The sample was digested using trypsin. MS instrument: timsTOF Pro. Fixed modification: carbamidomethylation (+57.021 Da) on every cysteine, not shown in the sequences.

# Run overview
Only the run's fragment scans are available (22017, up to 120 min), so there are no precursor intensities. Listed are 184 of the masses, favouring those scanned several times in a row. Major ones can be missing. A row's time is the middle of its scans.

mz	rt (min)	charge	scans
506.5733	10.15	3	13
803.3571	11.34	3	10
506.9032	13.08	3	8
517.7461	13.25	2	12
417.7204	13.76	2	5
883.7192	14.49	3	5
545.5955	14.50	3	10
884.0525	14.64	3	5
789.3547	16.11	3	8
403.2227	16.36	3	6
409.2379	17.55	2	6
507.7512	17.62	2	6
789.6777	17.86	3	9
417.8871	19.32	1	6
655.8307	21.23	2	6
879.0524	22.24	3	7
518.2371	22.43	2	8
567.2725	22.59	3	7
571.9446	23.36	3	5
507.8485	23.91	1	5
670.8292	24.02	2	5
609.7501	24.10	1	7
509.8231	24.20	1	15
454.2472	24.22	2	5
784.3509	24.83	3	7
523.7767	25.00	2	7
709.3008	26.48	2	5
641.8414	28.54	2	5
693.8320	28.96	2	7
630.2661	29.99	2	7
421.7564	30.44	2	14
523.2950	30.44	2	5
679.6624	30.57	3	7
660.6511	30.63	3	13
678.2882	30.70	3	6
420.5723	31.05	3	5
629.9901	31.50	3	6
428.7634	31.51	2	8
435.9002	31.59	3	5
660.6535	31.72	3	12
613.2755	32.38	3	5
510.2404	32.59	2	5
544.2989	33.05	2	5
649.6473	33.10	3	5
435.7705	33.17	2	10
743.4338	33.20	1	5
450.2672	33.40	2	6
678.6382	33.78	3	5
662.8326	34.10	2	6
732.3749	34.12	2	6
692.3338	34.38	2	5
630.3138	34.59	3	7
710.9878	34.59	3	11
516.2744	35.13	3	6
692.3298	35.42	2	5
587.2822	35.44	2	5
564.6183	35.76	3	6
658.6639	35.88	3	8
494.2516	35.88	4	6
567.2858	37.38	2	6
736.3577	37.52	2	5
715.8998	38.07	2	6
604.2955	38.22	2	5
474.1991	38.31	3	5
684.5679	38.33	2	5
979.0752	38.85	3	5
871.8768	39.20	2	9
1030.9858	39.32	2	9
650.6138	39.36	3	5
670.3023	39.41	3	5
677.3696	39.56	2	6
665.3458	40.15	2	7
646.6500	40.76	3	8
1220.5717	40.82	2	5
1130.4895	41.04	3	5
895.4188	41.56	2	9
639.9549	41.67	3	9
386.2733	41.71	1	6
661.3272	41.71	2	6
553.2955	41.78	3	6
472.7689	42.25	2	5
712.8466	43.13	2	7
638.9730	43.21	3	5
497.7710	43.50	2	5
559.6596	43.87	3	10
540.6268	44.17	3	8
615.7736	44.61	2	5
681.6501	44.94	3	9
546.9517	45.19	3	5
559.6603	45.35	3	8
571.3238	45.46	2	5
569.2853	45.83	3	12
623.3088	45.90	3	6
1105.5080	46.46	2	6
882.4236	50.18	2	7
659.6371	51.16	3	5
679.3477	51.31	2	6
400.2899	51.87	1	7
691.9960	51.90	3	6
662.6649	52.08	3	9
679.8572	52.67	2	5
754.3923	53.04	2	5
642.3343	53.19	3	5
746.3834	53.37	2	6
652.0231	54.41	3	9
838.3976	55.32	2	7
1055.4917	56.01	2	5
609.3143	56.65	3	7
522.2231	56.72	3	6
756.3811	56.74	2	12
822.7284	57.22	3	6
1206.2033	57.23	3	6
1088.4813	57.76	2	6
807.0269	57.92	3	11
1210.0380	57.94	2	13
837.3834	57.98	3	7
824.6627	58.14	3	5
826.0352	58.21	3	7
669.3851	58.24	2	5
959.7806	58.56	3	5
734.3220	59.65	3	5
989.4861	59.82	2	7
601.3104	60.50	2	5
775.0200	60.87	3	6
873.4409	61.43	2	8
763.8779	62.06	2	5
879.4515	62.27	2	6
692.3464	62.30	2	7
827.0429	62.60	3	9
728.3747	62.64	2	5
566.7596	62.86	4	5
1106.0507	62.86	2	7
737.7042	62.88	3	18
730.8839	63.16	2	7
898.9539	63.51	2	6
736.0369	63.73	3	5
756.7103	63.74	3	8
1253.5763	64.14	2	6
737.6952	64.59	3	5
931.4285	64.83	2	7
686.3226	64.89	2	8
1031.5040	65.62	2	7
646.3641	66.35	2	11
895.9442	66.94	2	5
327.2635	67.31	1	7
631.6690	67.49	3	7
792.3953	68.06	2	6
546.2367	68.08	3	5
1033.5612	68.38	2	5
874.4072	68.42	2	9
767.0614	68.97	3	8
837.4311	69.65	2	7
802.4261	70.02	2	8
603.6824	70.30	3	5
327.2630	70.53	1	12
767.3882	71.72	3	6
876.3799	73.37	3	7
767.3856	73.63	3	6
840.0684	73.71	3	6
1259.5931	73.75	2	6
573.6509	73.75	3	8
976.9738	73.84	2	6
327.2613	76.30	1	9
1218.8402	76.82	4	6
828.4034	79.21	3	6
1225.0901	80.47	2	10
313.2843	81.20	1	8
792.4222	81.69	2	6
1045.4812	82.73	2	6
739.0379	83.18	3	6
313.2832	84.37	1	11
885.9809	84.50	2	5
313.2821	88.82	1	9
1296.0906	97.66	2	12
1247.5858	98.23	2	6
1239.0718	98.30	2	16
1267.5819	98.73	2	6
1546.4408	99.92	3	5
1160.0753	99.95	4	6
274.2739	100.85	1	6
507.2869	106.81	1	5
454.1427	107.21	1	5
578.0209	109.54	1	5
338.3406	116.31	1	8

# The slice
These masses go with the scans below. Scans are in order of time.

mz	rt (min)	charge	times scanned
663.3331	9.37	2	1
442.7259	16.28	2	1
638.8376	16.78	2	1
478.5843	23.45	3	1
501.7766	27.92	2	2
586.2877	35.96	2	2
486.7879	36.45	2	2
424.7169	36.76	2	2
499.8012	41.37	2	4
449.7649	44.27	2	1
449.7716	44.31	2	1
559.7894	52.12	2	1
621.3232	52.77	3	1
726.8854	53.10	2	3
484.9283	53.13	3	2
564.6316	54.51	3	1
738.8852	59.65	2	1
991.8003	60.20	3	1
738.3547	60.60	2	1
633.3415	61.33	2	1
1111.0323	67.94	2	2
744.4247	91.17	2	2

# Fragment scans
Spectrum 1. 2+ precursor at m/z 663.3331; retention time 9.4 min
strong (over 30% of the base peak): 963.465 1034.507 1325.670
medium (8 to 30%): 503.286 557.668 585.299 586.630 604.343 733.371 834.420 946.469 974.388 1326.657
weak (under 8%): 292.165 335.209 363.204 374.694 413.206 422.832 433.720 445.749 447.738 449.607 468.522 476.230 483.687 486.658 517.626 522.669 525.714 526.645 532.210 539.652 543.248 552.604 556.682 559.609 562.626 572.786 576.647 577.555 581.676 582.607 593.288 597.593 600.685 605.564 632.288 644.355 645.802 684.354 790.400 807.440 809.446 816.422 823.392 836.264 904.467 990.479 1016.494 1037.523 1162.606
Assigned peaks: 503.286 is y4, 604.343 is y5 +T, 733.371 is y6 +E, 834.420 is y7 +T, 963.465 is y8 +E, 1034.507 is y9 +A, 1162.606 is y10 +K, 292.165 is b2 +YK, 363.204 is b3 +A, 593.288 is b5 +ET, 823.392 is b7 +ET, 816.422 is y7-H2O, 1016.494 is y9-H2O, 335.209 is a3, 1325.670 is parent
Possible identities:
#1 YKAETETVQTR 99%

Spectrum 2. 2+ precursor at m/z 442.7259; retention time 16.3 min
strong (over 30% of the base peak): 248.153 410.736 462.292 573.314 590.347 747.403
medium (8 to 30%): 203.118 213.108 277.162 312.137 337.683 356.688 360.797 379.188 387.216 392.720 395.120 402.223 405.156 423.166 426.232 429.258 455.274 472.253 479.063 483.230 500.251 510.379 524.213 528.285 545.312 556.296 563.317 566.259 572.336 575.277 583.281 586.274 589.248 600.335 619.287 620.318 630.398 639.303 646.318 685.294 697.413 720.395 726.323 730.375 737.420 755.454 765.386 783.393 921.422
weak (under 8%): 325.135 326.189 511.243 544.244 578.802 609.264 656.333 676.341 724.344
Assigned peaks: 462.292 is y4, 590.347 is y5 +Q, 737.420 is y6 +F, 423.166 is b3 +M[Oxidation]FQ, 524.213 is b4 +T, 572.336 is y5-H2O, 573.314 is y5-NH3, 720.395 is y6-NH3, 405.156 is b3-H2O, 619.287 is b5-H2O
Possible identities:
#1 M[Oxidation]FQTITK 95%

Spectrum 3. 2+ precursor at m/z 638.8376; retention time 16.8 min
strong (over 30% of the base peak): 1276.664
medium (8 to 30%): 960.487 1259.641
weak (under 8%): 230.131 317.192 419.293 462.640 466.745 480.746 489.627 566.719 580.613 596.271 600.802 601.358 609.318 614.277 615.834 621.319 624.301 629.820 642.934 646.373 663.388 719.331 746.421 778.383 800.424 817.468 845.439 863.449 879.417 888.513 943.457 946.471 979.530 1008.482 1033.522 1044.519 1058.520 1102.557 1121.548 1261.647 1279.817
Assigned peaks: 317.192 is y3 +AAR, 778.383 is y7, 879.417 is y8 +T, 646.373 is b5, 960.487 is b8 +QAD, 480.746 is b8^2, 1102.557 is b10 +AA, 943.457 is b8-NH3, 1276.664 is parent
Possible identities:
#1 RIQTFQADAAR 90%

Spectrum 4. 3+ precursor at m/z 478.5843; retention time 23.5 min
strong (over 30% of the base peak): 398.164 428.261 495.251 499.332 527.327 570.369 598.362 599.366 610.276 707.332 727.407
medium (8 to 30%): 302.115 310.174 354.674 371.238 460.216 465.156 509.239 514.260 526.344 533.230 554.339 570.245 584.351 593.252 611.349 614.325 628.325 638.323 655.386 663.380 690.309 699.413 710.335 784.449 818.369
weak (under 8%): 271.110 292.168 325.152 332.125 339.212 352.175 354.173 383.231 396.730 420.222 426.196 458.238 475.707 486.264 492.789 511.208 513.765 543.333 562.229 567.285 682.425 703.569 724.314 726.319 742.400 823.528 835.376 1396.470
Assigned peaks: 310.174 is y2 +YK, 495.251 is y4 +GQ, 610.276 is y5 +D, 707.332 is y6 +P, 354.173 is y6^2, 371.238 is b3 +TRI, 428.261 is b4 +G, 527.327 is b5 +V, 598.362 is b6 +A, 727.407 is b7 +E, 420.222 is y3-H2O, 593.252 is y5-NH3, 690.309 is y6-NH3, 818.369 is y7-H2O, 499.332 is a5, 570.369 is a6, 699.413 is a7, 398.164 is int PDGQ
Possible identities:
#1 TRIGVAEPDGQYK 99%

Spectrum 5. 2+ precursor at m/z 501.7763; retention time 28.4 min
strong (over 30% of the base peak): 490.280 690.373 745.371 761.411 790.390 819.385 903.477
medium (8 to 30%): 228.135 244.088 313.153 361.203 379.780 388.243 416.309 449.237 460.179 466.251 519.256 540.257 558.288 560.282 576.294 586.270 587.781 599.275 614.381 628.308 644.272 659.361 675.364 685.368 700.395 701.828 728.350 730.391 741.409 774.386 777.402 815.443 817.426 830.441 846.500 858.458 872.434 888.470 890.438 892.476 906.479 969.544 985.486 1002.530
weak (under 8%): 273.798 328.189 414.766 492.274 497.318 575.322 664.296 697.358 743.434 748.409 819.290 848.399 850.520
Assigned peaks: 361.203 is y3 +VDK, 576.294 is y5 +QS, 675.364 is y6 +V, 790.390 is y7 +D, 903.477 is y8 +L, 328.189 is b3 +VLD, 741.409 is b7, 558.288 is y5-H2O
Possible identities:
#1 VLDVQSVDK 99%

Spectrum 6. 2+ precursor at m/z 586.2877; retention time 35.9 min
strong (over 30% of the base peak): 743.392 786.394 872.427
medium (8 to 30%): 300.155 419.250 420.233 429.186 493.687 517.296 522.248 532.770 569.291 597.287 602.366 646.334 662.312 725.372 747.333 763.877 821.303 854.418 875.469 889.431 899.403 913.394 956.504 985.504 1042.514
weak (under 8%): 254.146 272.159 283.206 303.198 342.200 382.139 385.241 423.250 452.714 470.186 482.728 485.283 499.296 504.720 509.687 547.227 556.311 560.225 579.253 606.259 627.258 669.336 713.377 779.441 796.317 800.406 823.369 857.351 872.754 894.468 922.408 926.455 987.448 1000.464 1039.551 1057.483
Assigned peaks: 303.198 is y3 +GVK, 517.296 is y5 +VD, 646.334 is y6 +E, 743.392 is y7 +P, 872.427 is y8 +E, 985.504 is y9 +I, 1042.514 is y10 +G, 300.155 is b3 +EGI, 429.186 is b4 +E, 499.296 is y5-H2O, 725.372 is y7-H2O, 854.418 is y8-H2O, 272.159 is a3
Possible identities:
#1 EGIEPEVDGVK 95%

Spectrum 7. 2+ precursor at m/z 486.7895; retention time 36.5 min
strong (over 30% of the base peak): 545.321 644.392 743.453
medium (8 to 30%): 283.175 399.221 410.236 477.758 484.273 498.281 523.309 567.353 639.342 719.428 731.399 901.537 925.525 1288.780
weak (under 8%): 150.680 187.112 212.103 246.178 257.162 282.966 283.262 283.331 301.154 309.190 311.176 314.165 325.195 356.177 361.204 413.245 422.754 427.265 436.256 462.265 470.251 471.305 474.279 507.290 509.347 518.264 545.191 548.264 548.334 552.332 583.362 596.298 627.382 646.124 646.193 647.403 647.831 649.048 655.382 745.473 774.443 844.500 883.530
Assigned peaks: 246.178 is y2 +VK, 361.204 is y3 +D, 474.279 is y4 +I, 545.321 is y5 +A, 644.392 is y6 +V, 743.453 is y7 +V, 844.500 is y8 +T, 422.754 is y8^2, 901.537 is y9 +G, 212.103 is b3-H2O, 410.236 is b5-H2O, 399.221 is int VAID
Possible identities:
#1 AGTVVAIDVK 99%

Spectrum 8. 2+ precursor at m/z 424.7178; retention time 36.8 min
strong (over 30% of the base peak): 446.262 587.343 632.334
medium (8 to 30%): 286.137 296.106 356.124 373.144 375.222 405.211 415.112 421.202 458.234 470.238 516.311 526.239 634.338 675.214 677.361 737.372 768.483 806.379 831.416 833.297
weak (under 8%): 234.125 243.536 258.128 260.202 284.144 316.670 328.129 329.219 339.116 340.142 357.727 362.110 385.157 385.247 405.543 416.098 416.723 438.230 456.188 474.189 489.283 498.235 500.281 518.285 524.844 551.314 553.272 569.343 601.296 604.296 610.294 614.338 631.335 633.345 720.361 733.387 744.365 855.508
Assigned peaks: 260.202 is y2 +LK, 375.222 is y3 +D, 446.262 is y4 +A, 632.334 is y5 +W, 316.670 is y5^2, 733.387 is y6 +T, 474.189 is b4, 614.338 is y5-H2O, 385.157 is b3-H2O, 456.188 is b4-H2O
Possible identities:
#1 DTWADLK 55%

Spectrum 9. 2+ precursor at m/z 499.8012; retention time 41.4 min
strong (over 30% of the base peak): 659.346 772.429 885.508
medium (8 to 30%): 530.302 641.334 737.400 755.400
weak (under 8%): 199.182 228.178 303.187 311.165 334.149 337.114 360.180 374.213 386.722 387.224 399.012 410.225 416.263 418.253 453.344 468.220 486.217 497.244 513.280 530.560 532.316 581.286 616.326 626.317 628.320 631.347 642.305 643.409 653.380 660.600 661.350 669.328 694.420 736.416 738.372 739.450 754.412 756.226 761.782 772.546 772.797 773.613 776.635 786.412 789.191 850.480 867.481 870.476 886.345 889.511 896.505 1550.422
Assigned peaks: 416.263 is y3 +QLR, 530.302 is y4 +N, 659.346 is y5 +E, 772.429 is y6 +L, 386.722 is y6^2, 885.508 is y7 +L, 513.280 is y4-NH3, 641.334 is y5-H2O, 754.412 is y6-H2O, 755.400 is y6-NH3, 199.182 is a2
Possible identities:
#1 ILLENQLR 99%

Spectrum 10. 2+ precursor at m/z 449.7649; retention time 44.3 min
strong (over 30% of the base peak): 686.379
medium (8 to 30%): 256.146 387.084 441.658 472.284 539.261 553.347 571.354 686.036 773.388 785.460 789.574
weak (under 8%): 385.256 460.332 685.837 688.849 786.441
Assigned peaks: 385.256 is y3 +IPR, 472.284 is y4 +S, 571.354 is y5 +V, 686.379 is y6 +D, 785.460 is y7 +V, 553.347 is y5-H2O
Possible identities:
#1 LVDVSIPR 99%

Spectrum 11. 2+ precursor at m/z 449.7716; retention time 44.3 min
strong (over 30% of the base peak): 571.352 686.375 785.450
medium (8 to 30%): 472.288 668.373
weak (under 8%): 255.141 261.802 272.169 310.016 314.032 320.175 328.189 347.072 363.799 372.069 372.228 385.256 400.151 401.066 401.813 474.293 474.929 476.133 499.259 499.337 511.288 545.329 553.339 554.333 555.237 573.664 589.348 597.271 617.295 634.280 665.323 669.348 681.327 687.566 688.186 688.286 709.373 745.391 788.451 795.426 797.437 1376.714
Same precursor as scan 10 and at about the same time. The peaks in common include scan 10's y3, y4, y5, y6 and y7.
Assigned peaks: 272.169 is y2 +PR, 385.256 is y3 +I, 472.288 is y4 +S, 571.352 is y5 +V, 686.375 is y6 +D, 785.450 is y7 +V, 328.189 is b3 +LVD, 255.141 is y2-NH3, 553.339 is y5-H2O, 554.333 is y5-NH3, 668.373 is y6-H2O, 669.348 is y6-NH3
Possible identities:
#1 LVDVSIPR 99%

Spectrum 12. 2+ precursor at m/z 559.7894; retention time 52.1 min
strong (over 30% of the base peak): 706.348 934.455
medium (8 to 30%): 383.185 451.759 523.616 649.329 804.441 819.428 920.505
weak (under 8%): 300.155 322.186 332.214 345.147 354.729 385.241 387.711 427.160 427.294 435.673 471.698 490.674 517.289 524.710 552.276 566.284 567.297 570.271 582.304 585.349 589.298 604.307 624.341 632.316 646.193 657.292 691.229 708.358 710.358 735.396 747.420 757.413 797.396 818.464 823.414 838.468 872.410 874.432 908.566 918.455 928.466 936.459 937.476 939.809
Assigned peaks: 322.186 is y2 +FR, 552.276 is y4 +TE, 649.329 is y5 +P, 706.348 is y6 +G, 819.428 is y7 +L, 934.455 is y8 +D, 300.155 is b3 +AID, 797.396 is b8
Possible identities:
#1 AIDLGPTEFR 99%

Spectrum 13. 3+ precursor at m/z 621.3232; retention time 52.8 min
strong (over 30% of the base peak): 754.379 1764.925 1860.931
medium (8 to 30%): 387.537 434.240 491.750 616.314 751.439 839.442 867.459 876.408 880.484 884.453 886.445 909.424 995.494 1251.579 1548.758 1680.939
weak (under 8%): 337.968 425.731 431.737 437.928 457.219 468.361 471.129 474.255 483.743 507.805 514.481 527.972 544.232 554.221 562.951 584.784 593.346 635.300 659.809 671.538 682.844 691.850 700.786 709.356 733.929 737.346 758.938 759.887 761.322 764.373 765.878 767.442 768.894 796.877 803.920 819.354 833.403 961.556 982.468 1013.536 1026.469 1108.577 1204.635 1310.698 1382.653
Assigned peaks: 751.439 is y7, 880.484 is y8 +E, 995.494 is y9 +D, 1108.577 is y10 +L, 803.920 is y14^2, 839.442 is y15^2 +A, 1764.925 is y16 +S, 754.379 is b7, 867.459 is b8 +L, 434.240 is b8^2, 491.750 is b9^2 +D, 584.784 is b11^2 +EG, 635.300 is b12^2 +T, 691.850 is b13^2 +L, 431.737 is y8-H2O^2, 1204.635 is y11-NH3, 737.346 is b7-NH3, 425.731 is b8-NH3^2, 1251.579 is b12-H2O, 682.844 is b13-H2O^2, 764.373 is b14-H2O^2
Possible identities:
#1 PSANRDLLDEGTLYVAK 99%

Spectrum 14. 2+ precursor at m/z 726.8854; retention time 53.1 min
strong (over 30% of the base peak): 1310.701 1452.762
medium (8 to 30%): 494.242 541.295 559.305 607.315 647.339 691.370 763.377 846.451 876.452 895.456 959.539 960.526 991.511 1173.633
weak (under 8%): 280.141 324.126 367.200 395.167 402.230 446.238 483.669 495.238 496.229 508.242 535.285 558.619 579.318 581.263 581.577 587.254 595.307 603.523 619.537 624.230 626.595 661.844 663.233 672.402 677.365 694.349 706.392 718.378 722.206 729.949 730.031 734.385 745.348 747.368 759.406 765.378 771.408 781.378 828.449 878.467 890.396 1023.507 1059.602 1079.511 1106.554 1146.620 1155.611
Assigned peaks: 559.305 is y5, 672.402 is y6 +I, 846.451 is y8 +SS, 959.539 is y9 +L, 1173.633 is y11 +DV, 1310.701 is y12 +H, 691.370 is y13^2 +A, 280.141 is b3 +AAH, 395.167 is b4 +D, 494.242 is b5 +V, 607.315 is b6 +L, 694.349 is b7 +S, 781.378 is b8 +S, 991.511 is b10 +IP, 1106.554 is b11 +D, 541.295 is y5-H2O, 828.449 is y8-H2O, 1155.611 is y11-H2O, 647.339 is y12-NH3^2, 763.377 is b8-H2O, 876.452 is b9-H2O, 718.378 is parent-NH3^2, 1452.762 is parent
Possible identities:
#1 AAHDVLSSIPDSLK 99%

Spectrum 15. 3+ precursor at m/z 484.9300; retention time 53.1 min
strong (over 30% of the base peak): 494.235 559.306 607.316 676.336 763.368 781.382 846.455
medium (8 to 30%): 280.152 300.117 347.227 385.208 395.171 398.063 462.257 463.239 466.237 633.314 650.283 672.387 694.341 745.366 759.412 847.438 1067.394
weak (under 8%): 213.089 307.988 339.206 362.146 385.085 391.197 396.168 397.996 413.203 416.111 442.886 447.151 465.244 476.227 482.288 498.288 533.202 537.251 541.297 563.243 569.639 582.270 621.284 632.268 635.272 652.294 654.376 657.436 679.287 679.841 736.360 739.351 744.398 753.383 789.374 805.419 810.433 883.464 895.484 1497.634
Same neutral mass as scan 14, in a different charge state and at about the same time. Recurring here: that scan's b4, b5, b6, b7, b8, y5, y6 and y8.
Assigned peaks: 347.227 is y3 +SLK, 462.257 is y4 +D, 559.306 is y5 +P, 672.387 is y6 +I, 759.412 is y7 +S, 846.455 is y8 +S, 395.171 is b4, 494.235 is b5 +V, 607.316 is b6 +L, 694.341 is b7 +S, 781.382 is b8 +S, 391.197 is b8^2, 541.297 is y5-H2O, 654.376 is y6-H2O, 476.227 is b5-H2O, 676.336 is b7-H2O, 763.368 is b8-H2O, 466.237 is a5, 753.383 is a8, 300.117 is int PDS, 385.208 is int SSIP, 413.203 is int SIPD, 465.244 is int HDVL
Possible identities:
#1 AAHDVLSSIPDSLK 99%

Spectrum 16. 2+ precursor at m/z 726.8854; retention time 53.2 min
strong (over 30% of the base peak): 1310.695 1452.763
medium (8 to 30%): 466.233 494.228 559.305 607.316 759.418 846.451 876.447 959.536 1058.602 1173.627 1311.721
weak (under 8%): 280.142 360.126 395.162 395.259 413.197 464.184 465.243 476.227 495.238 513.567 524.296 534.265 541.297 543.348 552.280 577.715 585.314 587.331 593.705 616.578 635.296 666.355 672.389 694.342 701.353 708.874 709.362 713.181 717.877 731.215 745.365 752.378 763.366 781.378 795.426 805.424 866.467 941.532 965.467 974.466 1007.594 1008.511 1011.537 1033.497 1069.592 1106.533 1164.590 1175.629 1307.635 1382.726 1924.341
The same precursor as scan 14 and at about the same time. The peaks in common include that scan's b8, b11, y5, y6, y8, y9, y11 and y12.
Assigned peaks: 559.305 is y5, 672.389 is y6 +I, 759.418 is y7 +S, 846.451 is y8 +S, 959.536 is y9 +L, 1058.602 is y10 +V, 1173.627 is y11 +D, 1310.695 is y12 +H, 280.142 is b3 +AAH, 395.162 is b4 +D, 494.228 is b5 +V, 607.316 is b6 +L, 694.342 is b7 +S, 781.378 is b8 +S, 1106.533 is b11 +IPD, 541.297 is y5-H2O, 941.532 is y9-H2O, 476.227 is b5-H2O, 763.366 is b8-H2O, 876.447 is b9-H2O, 666.355 is a7, 717.877 is parent-H2O^2, 1452.763 is parent, 413.197 is int SIPD, 465.243 is int HDVL
Possible identities:
#1 AAHDVLSSIPDSLK 99%

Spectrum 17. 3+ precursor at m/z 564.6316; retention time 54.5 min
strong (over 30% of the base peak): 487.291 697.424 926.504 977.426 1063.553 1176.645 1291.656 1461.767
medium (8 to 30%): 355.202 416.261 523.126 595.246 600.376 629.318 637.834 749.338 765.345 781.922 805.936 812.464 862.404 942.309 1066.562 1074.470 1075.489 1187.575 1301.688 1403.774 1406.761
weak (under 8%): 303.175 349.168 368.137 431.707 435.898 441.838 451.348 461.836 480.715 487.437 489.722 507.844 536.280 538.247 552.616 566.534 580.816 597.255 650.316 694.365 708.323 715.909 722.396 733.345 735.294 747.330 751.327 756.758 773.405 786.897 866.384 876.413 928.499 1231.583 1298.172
Assigned peaks: 303.175 is y2 +QR, 416.261 is y3 +L, 487.291 is y4 +A, 600.376 is y5 +L, 697.424 is y6 +P, 812.464 is y7 +D, 926.504 is y8 +N, 1063.553 is y9 +H, 1176.645 is y10 +L, 1291.656 is y11 +D, 1461.767 is y13 +GI, 781.922 is y14^2 +T, 629.318 is b6, 637.834 is y11-NH3^2, 694.365 is y12-NH3^2, 722.396 is y13-H2O^2, 773.405 is y14-NH3^2, 862.404 is b8-H2O, 431.707 is b8-H2O^2, 977.426 is b9-H2O, 1074.470 is b10-H2O, 1075.489 is b10-NH3, 538.247 is b10-NH3^2, 1187.575 is b11-H2O
Possible identities:
#1 ETGIDLHNDPLALQR 99%

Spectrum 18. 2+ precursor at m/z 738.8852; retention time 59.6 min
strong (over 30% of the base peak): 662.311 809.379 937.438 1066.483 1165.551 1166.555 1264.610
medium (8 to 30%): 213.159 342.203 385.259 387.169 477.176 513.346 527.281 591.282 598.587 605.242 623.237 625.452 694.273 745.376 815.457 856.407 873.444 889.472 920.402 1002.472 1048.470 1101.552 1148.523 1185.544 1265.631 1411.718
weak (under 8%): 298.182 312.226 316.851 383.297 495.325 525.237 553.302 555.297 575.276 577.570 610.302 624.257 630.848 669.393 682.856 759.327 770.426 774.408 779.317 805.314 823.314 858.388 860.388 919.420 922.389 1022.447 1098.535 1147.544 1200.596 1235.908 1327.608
Assigned peaks: 591.282 is y5, 662.311 is y6 +A, 809.379 is y7 +F, 937.438 is y8 +Q, 1066.483 is y9 +E, 1165.551 is y10 +V, 1264.610 is y11 +V, 213.159 is b2 +LV, 312.226 is b3 +V, 815.457 is b7, 527.281 is y5-CH4SO, 873.444 is y8-CH4SO, 919.420 is y8-H2O, 920.402 is y8-NH3, 1048.470 is y9-H2O, 525.237 is y9-NH3^2, 1101.552 is y10-CH4SO, 1147.544 is y10-H2O, 1148.523 is y10-NH3, 1166.555 is y10 iso1
Possible identities:
#1 LVVVEQFAM[Oxidation]EAPK 99%

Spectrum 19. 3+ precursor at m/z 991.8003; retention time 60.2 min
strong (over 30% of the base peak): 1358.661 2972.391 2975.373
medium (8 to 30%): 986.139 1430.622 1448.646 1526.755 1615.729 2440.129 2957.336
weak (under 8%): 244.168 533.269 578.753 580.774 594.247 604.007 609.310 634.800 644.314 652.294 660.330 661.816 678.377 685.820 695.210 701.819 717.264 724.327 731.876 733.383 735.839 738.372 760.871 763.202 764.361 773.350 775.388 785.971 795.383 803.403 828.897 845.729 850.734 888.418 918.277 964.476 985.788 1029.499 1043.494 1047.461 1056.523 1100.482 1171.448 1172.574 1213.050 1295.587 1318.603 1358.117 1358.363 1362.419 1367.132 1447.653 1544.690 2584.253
Assigned peaks: 244.168 is y2 +PK, 533.269 is y5 +M[Oxidation]AA, 803.403 is y8 +AQA, 1047.461 is y10 +ED, 580.774 is y11^2 +L, 1358.661 is y13 +PT, 1526.755 is y15 +PA, 1043.494 is y20^2, 2584.253 is y24, 660.330 is b5, 888.418 is b7 +NN, 1100.482 is b9 +PD, 1318.603 is b11 +AF, 1447.653 is b12 +E, 724.327 is b12^2, 1544.690 is b13 +P, 1615.729 is b14 +A, 1430.622 is b12-NH3, 764.361 is b13-NH3^2, 985.788 is parent-H2O^3, 986.139 is parent-NH3^3, 1448.646 is b12 iso1
Possible identities:
#1 FLENRNNPDAFEPAPTLEDAQAM[Oxidation]AAPK 90%

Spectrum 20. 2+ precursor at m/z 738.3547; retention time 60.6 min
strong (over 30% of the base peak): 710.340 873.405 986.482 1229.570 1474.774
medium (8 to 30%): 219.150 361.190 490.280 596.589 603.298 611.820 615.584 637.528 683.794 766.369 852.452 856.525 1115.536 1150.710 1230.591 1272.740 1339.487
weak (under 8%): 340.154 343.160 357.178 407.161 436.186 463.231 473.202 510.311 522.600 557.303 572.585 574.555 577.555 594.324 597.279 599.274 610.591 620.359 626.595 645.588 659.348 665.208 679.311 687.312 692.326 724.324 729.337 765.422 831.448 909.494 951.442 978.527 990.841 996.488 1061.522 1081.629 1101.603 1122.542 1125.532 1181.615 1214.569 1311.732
Assigned peaks: 710.340 is y6, 873.405 is y7 +Y, 986.482 is y8 +L, 1115.536 is y9 +E, 1229.570 is y10 +N, 361.190 is b3 +FVN, 603.298 is b5 +EL, 766.369 is b6 +Y, 1214.569 is b10, 692.326 is y6-H2O, 473.202 is b4-NH3, 219.150 is a2, 343.160 is int VNE
Possible identities:
#1 FVNELYADVYSR 99%

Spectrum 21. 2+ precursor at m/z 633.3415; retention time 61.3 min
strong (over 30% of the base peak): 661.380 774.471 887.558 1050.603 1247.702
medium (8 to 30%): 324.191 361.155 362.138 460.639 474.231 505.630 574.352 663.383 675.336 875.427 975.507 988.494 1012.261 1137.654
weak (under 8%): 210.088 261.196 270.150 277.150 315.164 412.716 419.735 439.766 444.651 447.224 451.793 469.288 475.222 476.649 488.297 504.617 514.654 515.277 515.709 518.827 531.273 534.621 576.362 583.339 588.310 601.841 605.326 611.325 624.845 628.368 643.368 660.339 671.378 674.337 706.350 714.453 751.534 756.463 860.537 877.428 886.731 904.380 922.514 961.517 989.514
Assigned peaks: 574.352 is y5, 661.380 is y6 +S, 774.471 is y7 +L, 887.558 is y8 +L, 1050.603 is y9 +Y, 1137.654 is y10 +S, 605.326 is b5, 643.368 is y6-H2O, 756.463 is y7-H2O, 361.155 is b3-H2O, 362.138 is b3-NH3, 474.231 is b4-H2O, 475.222 is b4-NH3, 588.310 is b5-NH3, 674.337 is b6-H2O, 675.336 is b6-NH3, 875.427 is b8-H2O, 988.494 is b9-H2O, 624.845 is parent-NH3^2, 315.164 is int SNL
Possible identities:
#1 QSYLLSSNLLK 90%

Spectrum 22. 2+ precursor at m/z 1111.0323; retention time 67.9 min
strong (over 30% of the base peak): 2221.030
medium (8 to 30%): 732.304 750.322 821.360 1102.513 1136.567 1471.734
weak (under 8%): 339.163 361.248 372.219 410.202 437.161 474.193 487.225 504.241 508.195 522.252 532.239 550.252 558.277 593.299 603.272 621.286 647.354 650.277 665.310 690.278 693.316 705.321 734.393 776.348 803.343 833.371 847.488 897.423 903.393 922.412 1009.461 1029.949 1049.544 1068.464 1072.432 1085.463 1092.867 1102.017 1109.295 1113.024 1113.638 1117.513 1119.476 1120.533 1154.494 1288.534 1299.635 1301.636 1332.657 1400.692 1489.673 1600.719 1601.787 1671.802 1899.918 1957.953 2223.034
Assigned peaks: 361.248 is y3 +TLK, 734.393 is y7, 847.488 is y8 +L, 1049.544 is y10 +DS, 1136.567 is y11 +S, 1299.635 is y12 +Y, 1400.692 is y13 +T, 1471.734 is y14 +A, 1671.802 is y16 +AE, 1899.918 is y18 +DI, 437.161 is b4, 550.252 is b5 +I, 621.286 is b6 +A, 750.322 is b7 +E, 821.360 is b8 +A, 922.412 is b9 +T, 1085.463 is b10 +Y, 532.239 is b5-H2O, 603.272 is b6-H2O, 803.343 is b8-H2O, 1154.494 is b11-H2O, 522.252 is a5, 1102.017 is parent-H2O^2, 1102.513 is parent-NH3^2, 2221.030 is parent
Possible identities:
#1 TYGDIAEATYSDSLSTANTLK 99%

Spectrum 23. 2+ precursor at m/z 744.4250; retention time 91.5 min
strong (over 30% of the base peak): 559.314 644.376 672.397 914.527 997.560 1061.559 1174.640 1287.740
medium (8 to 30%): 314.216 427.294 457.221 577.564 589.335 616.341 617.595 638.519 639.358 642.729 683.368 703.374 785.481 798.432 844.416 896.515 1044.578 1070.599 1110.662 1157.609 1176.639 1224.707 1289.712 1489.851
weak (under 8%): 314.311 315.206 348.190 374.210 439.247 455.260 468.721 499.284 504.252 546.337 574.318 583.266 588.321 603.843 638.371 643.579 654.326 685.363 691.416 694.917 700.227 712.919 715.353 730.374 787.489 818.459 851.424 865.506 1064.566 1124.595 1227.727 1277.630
Assigned peaks: -
Possible identities: no peptide assigned

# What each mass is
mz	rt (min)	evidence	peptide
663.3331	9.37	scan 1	YKAETETVQTR
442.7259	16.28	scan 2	M[Oxidation]FQTITK
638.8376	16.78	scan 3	RIQTFQADAAR
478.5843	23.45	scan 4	TRIGVAEPDGQYK
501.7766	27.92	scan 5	VLDVQSVDK
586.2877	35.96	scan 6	EGIEPEVDGVK
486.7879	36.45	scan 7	AGTVVAIDVK
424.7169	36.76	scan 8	DTWADLK (uncertain)
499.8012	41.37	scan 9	ILLENQLR
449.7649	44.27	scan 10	LVDVSIPR
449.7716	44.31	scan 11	LVDVSIPR
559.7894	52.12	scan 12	AIDLGPTEFR
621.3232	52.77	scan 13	PSANRDLLDEGTLYVAK
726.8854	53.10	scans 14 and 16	AAHDVLSSIPDSLK
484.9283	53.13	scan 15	AAHDVLSSIPDSLK
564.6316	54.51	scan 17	ETGIDLHNDPLALQR
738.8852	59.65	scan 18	LVVVEQFAM[Oxidation]EAPK
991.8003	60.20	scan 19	FLENRNNPDAFEPAPTLEDAQAM[Oxidation]AAPK
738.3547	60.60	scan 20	FVNELYADVYSR
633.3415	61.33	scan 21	QSYLLSSNLLK
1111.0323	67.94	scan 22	TYGDIAEATYSDSLSTANTLK
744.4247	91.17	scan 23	unknown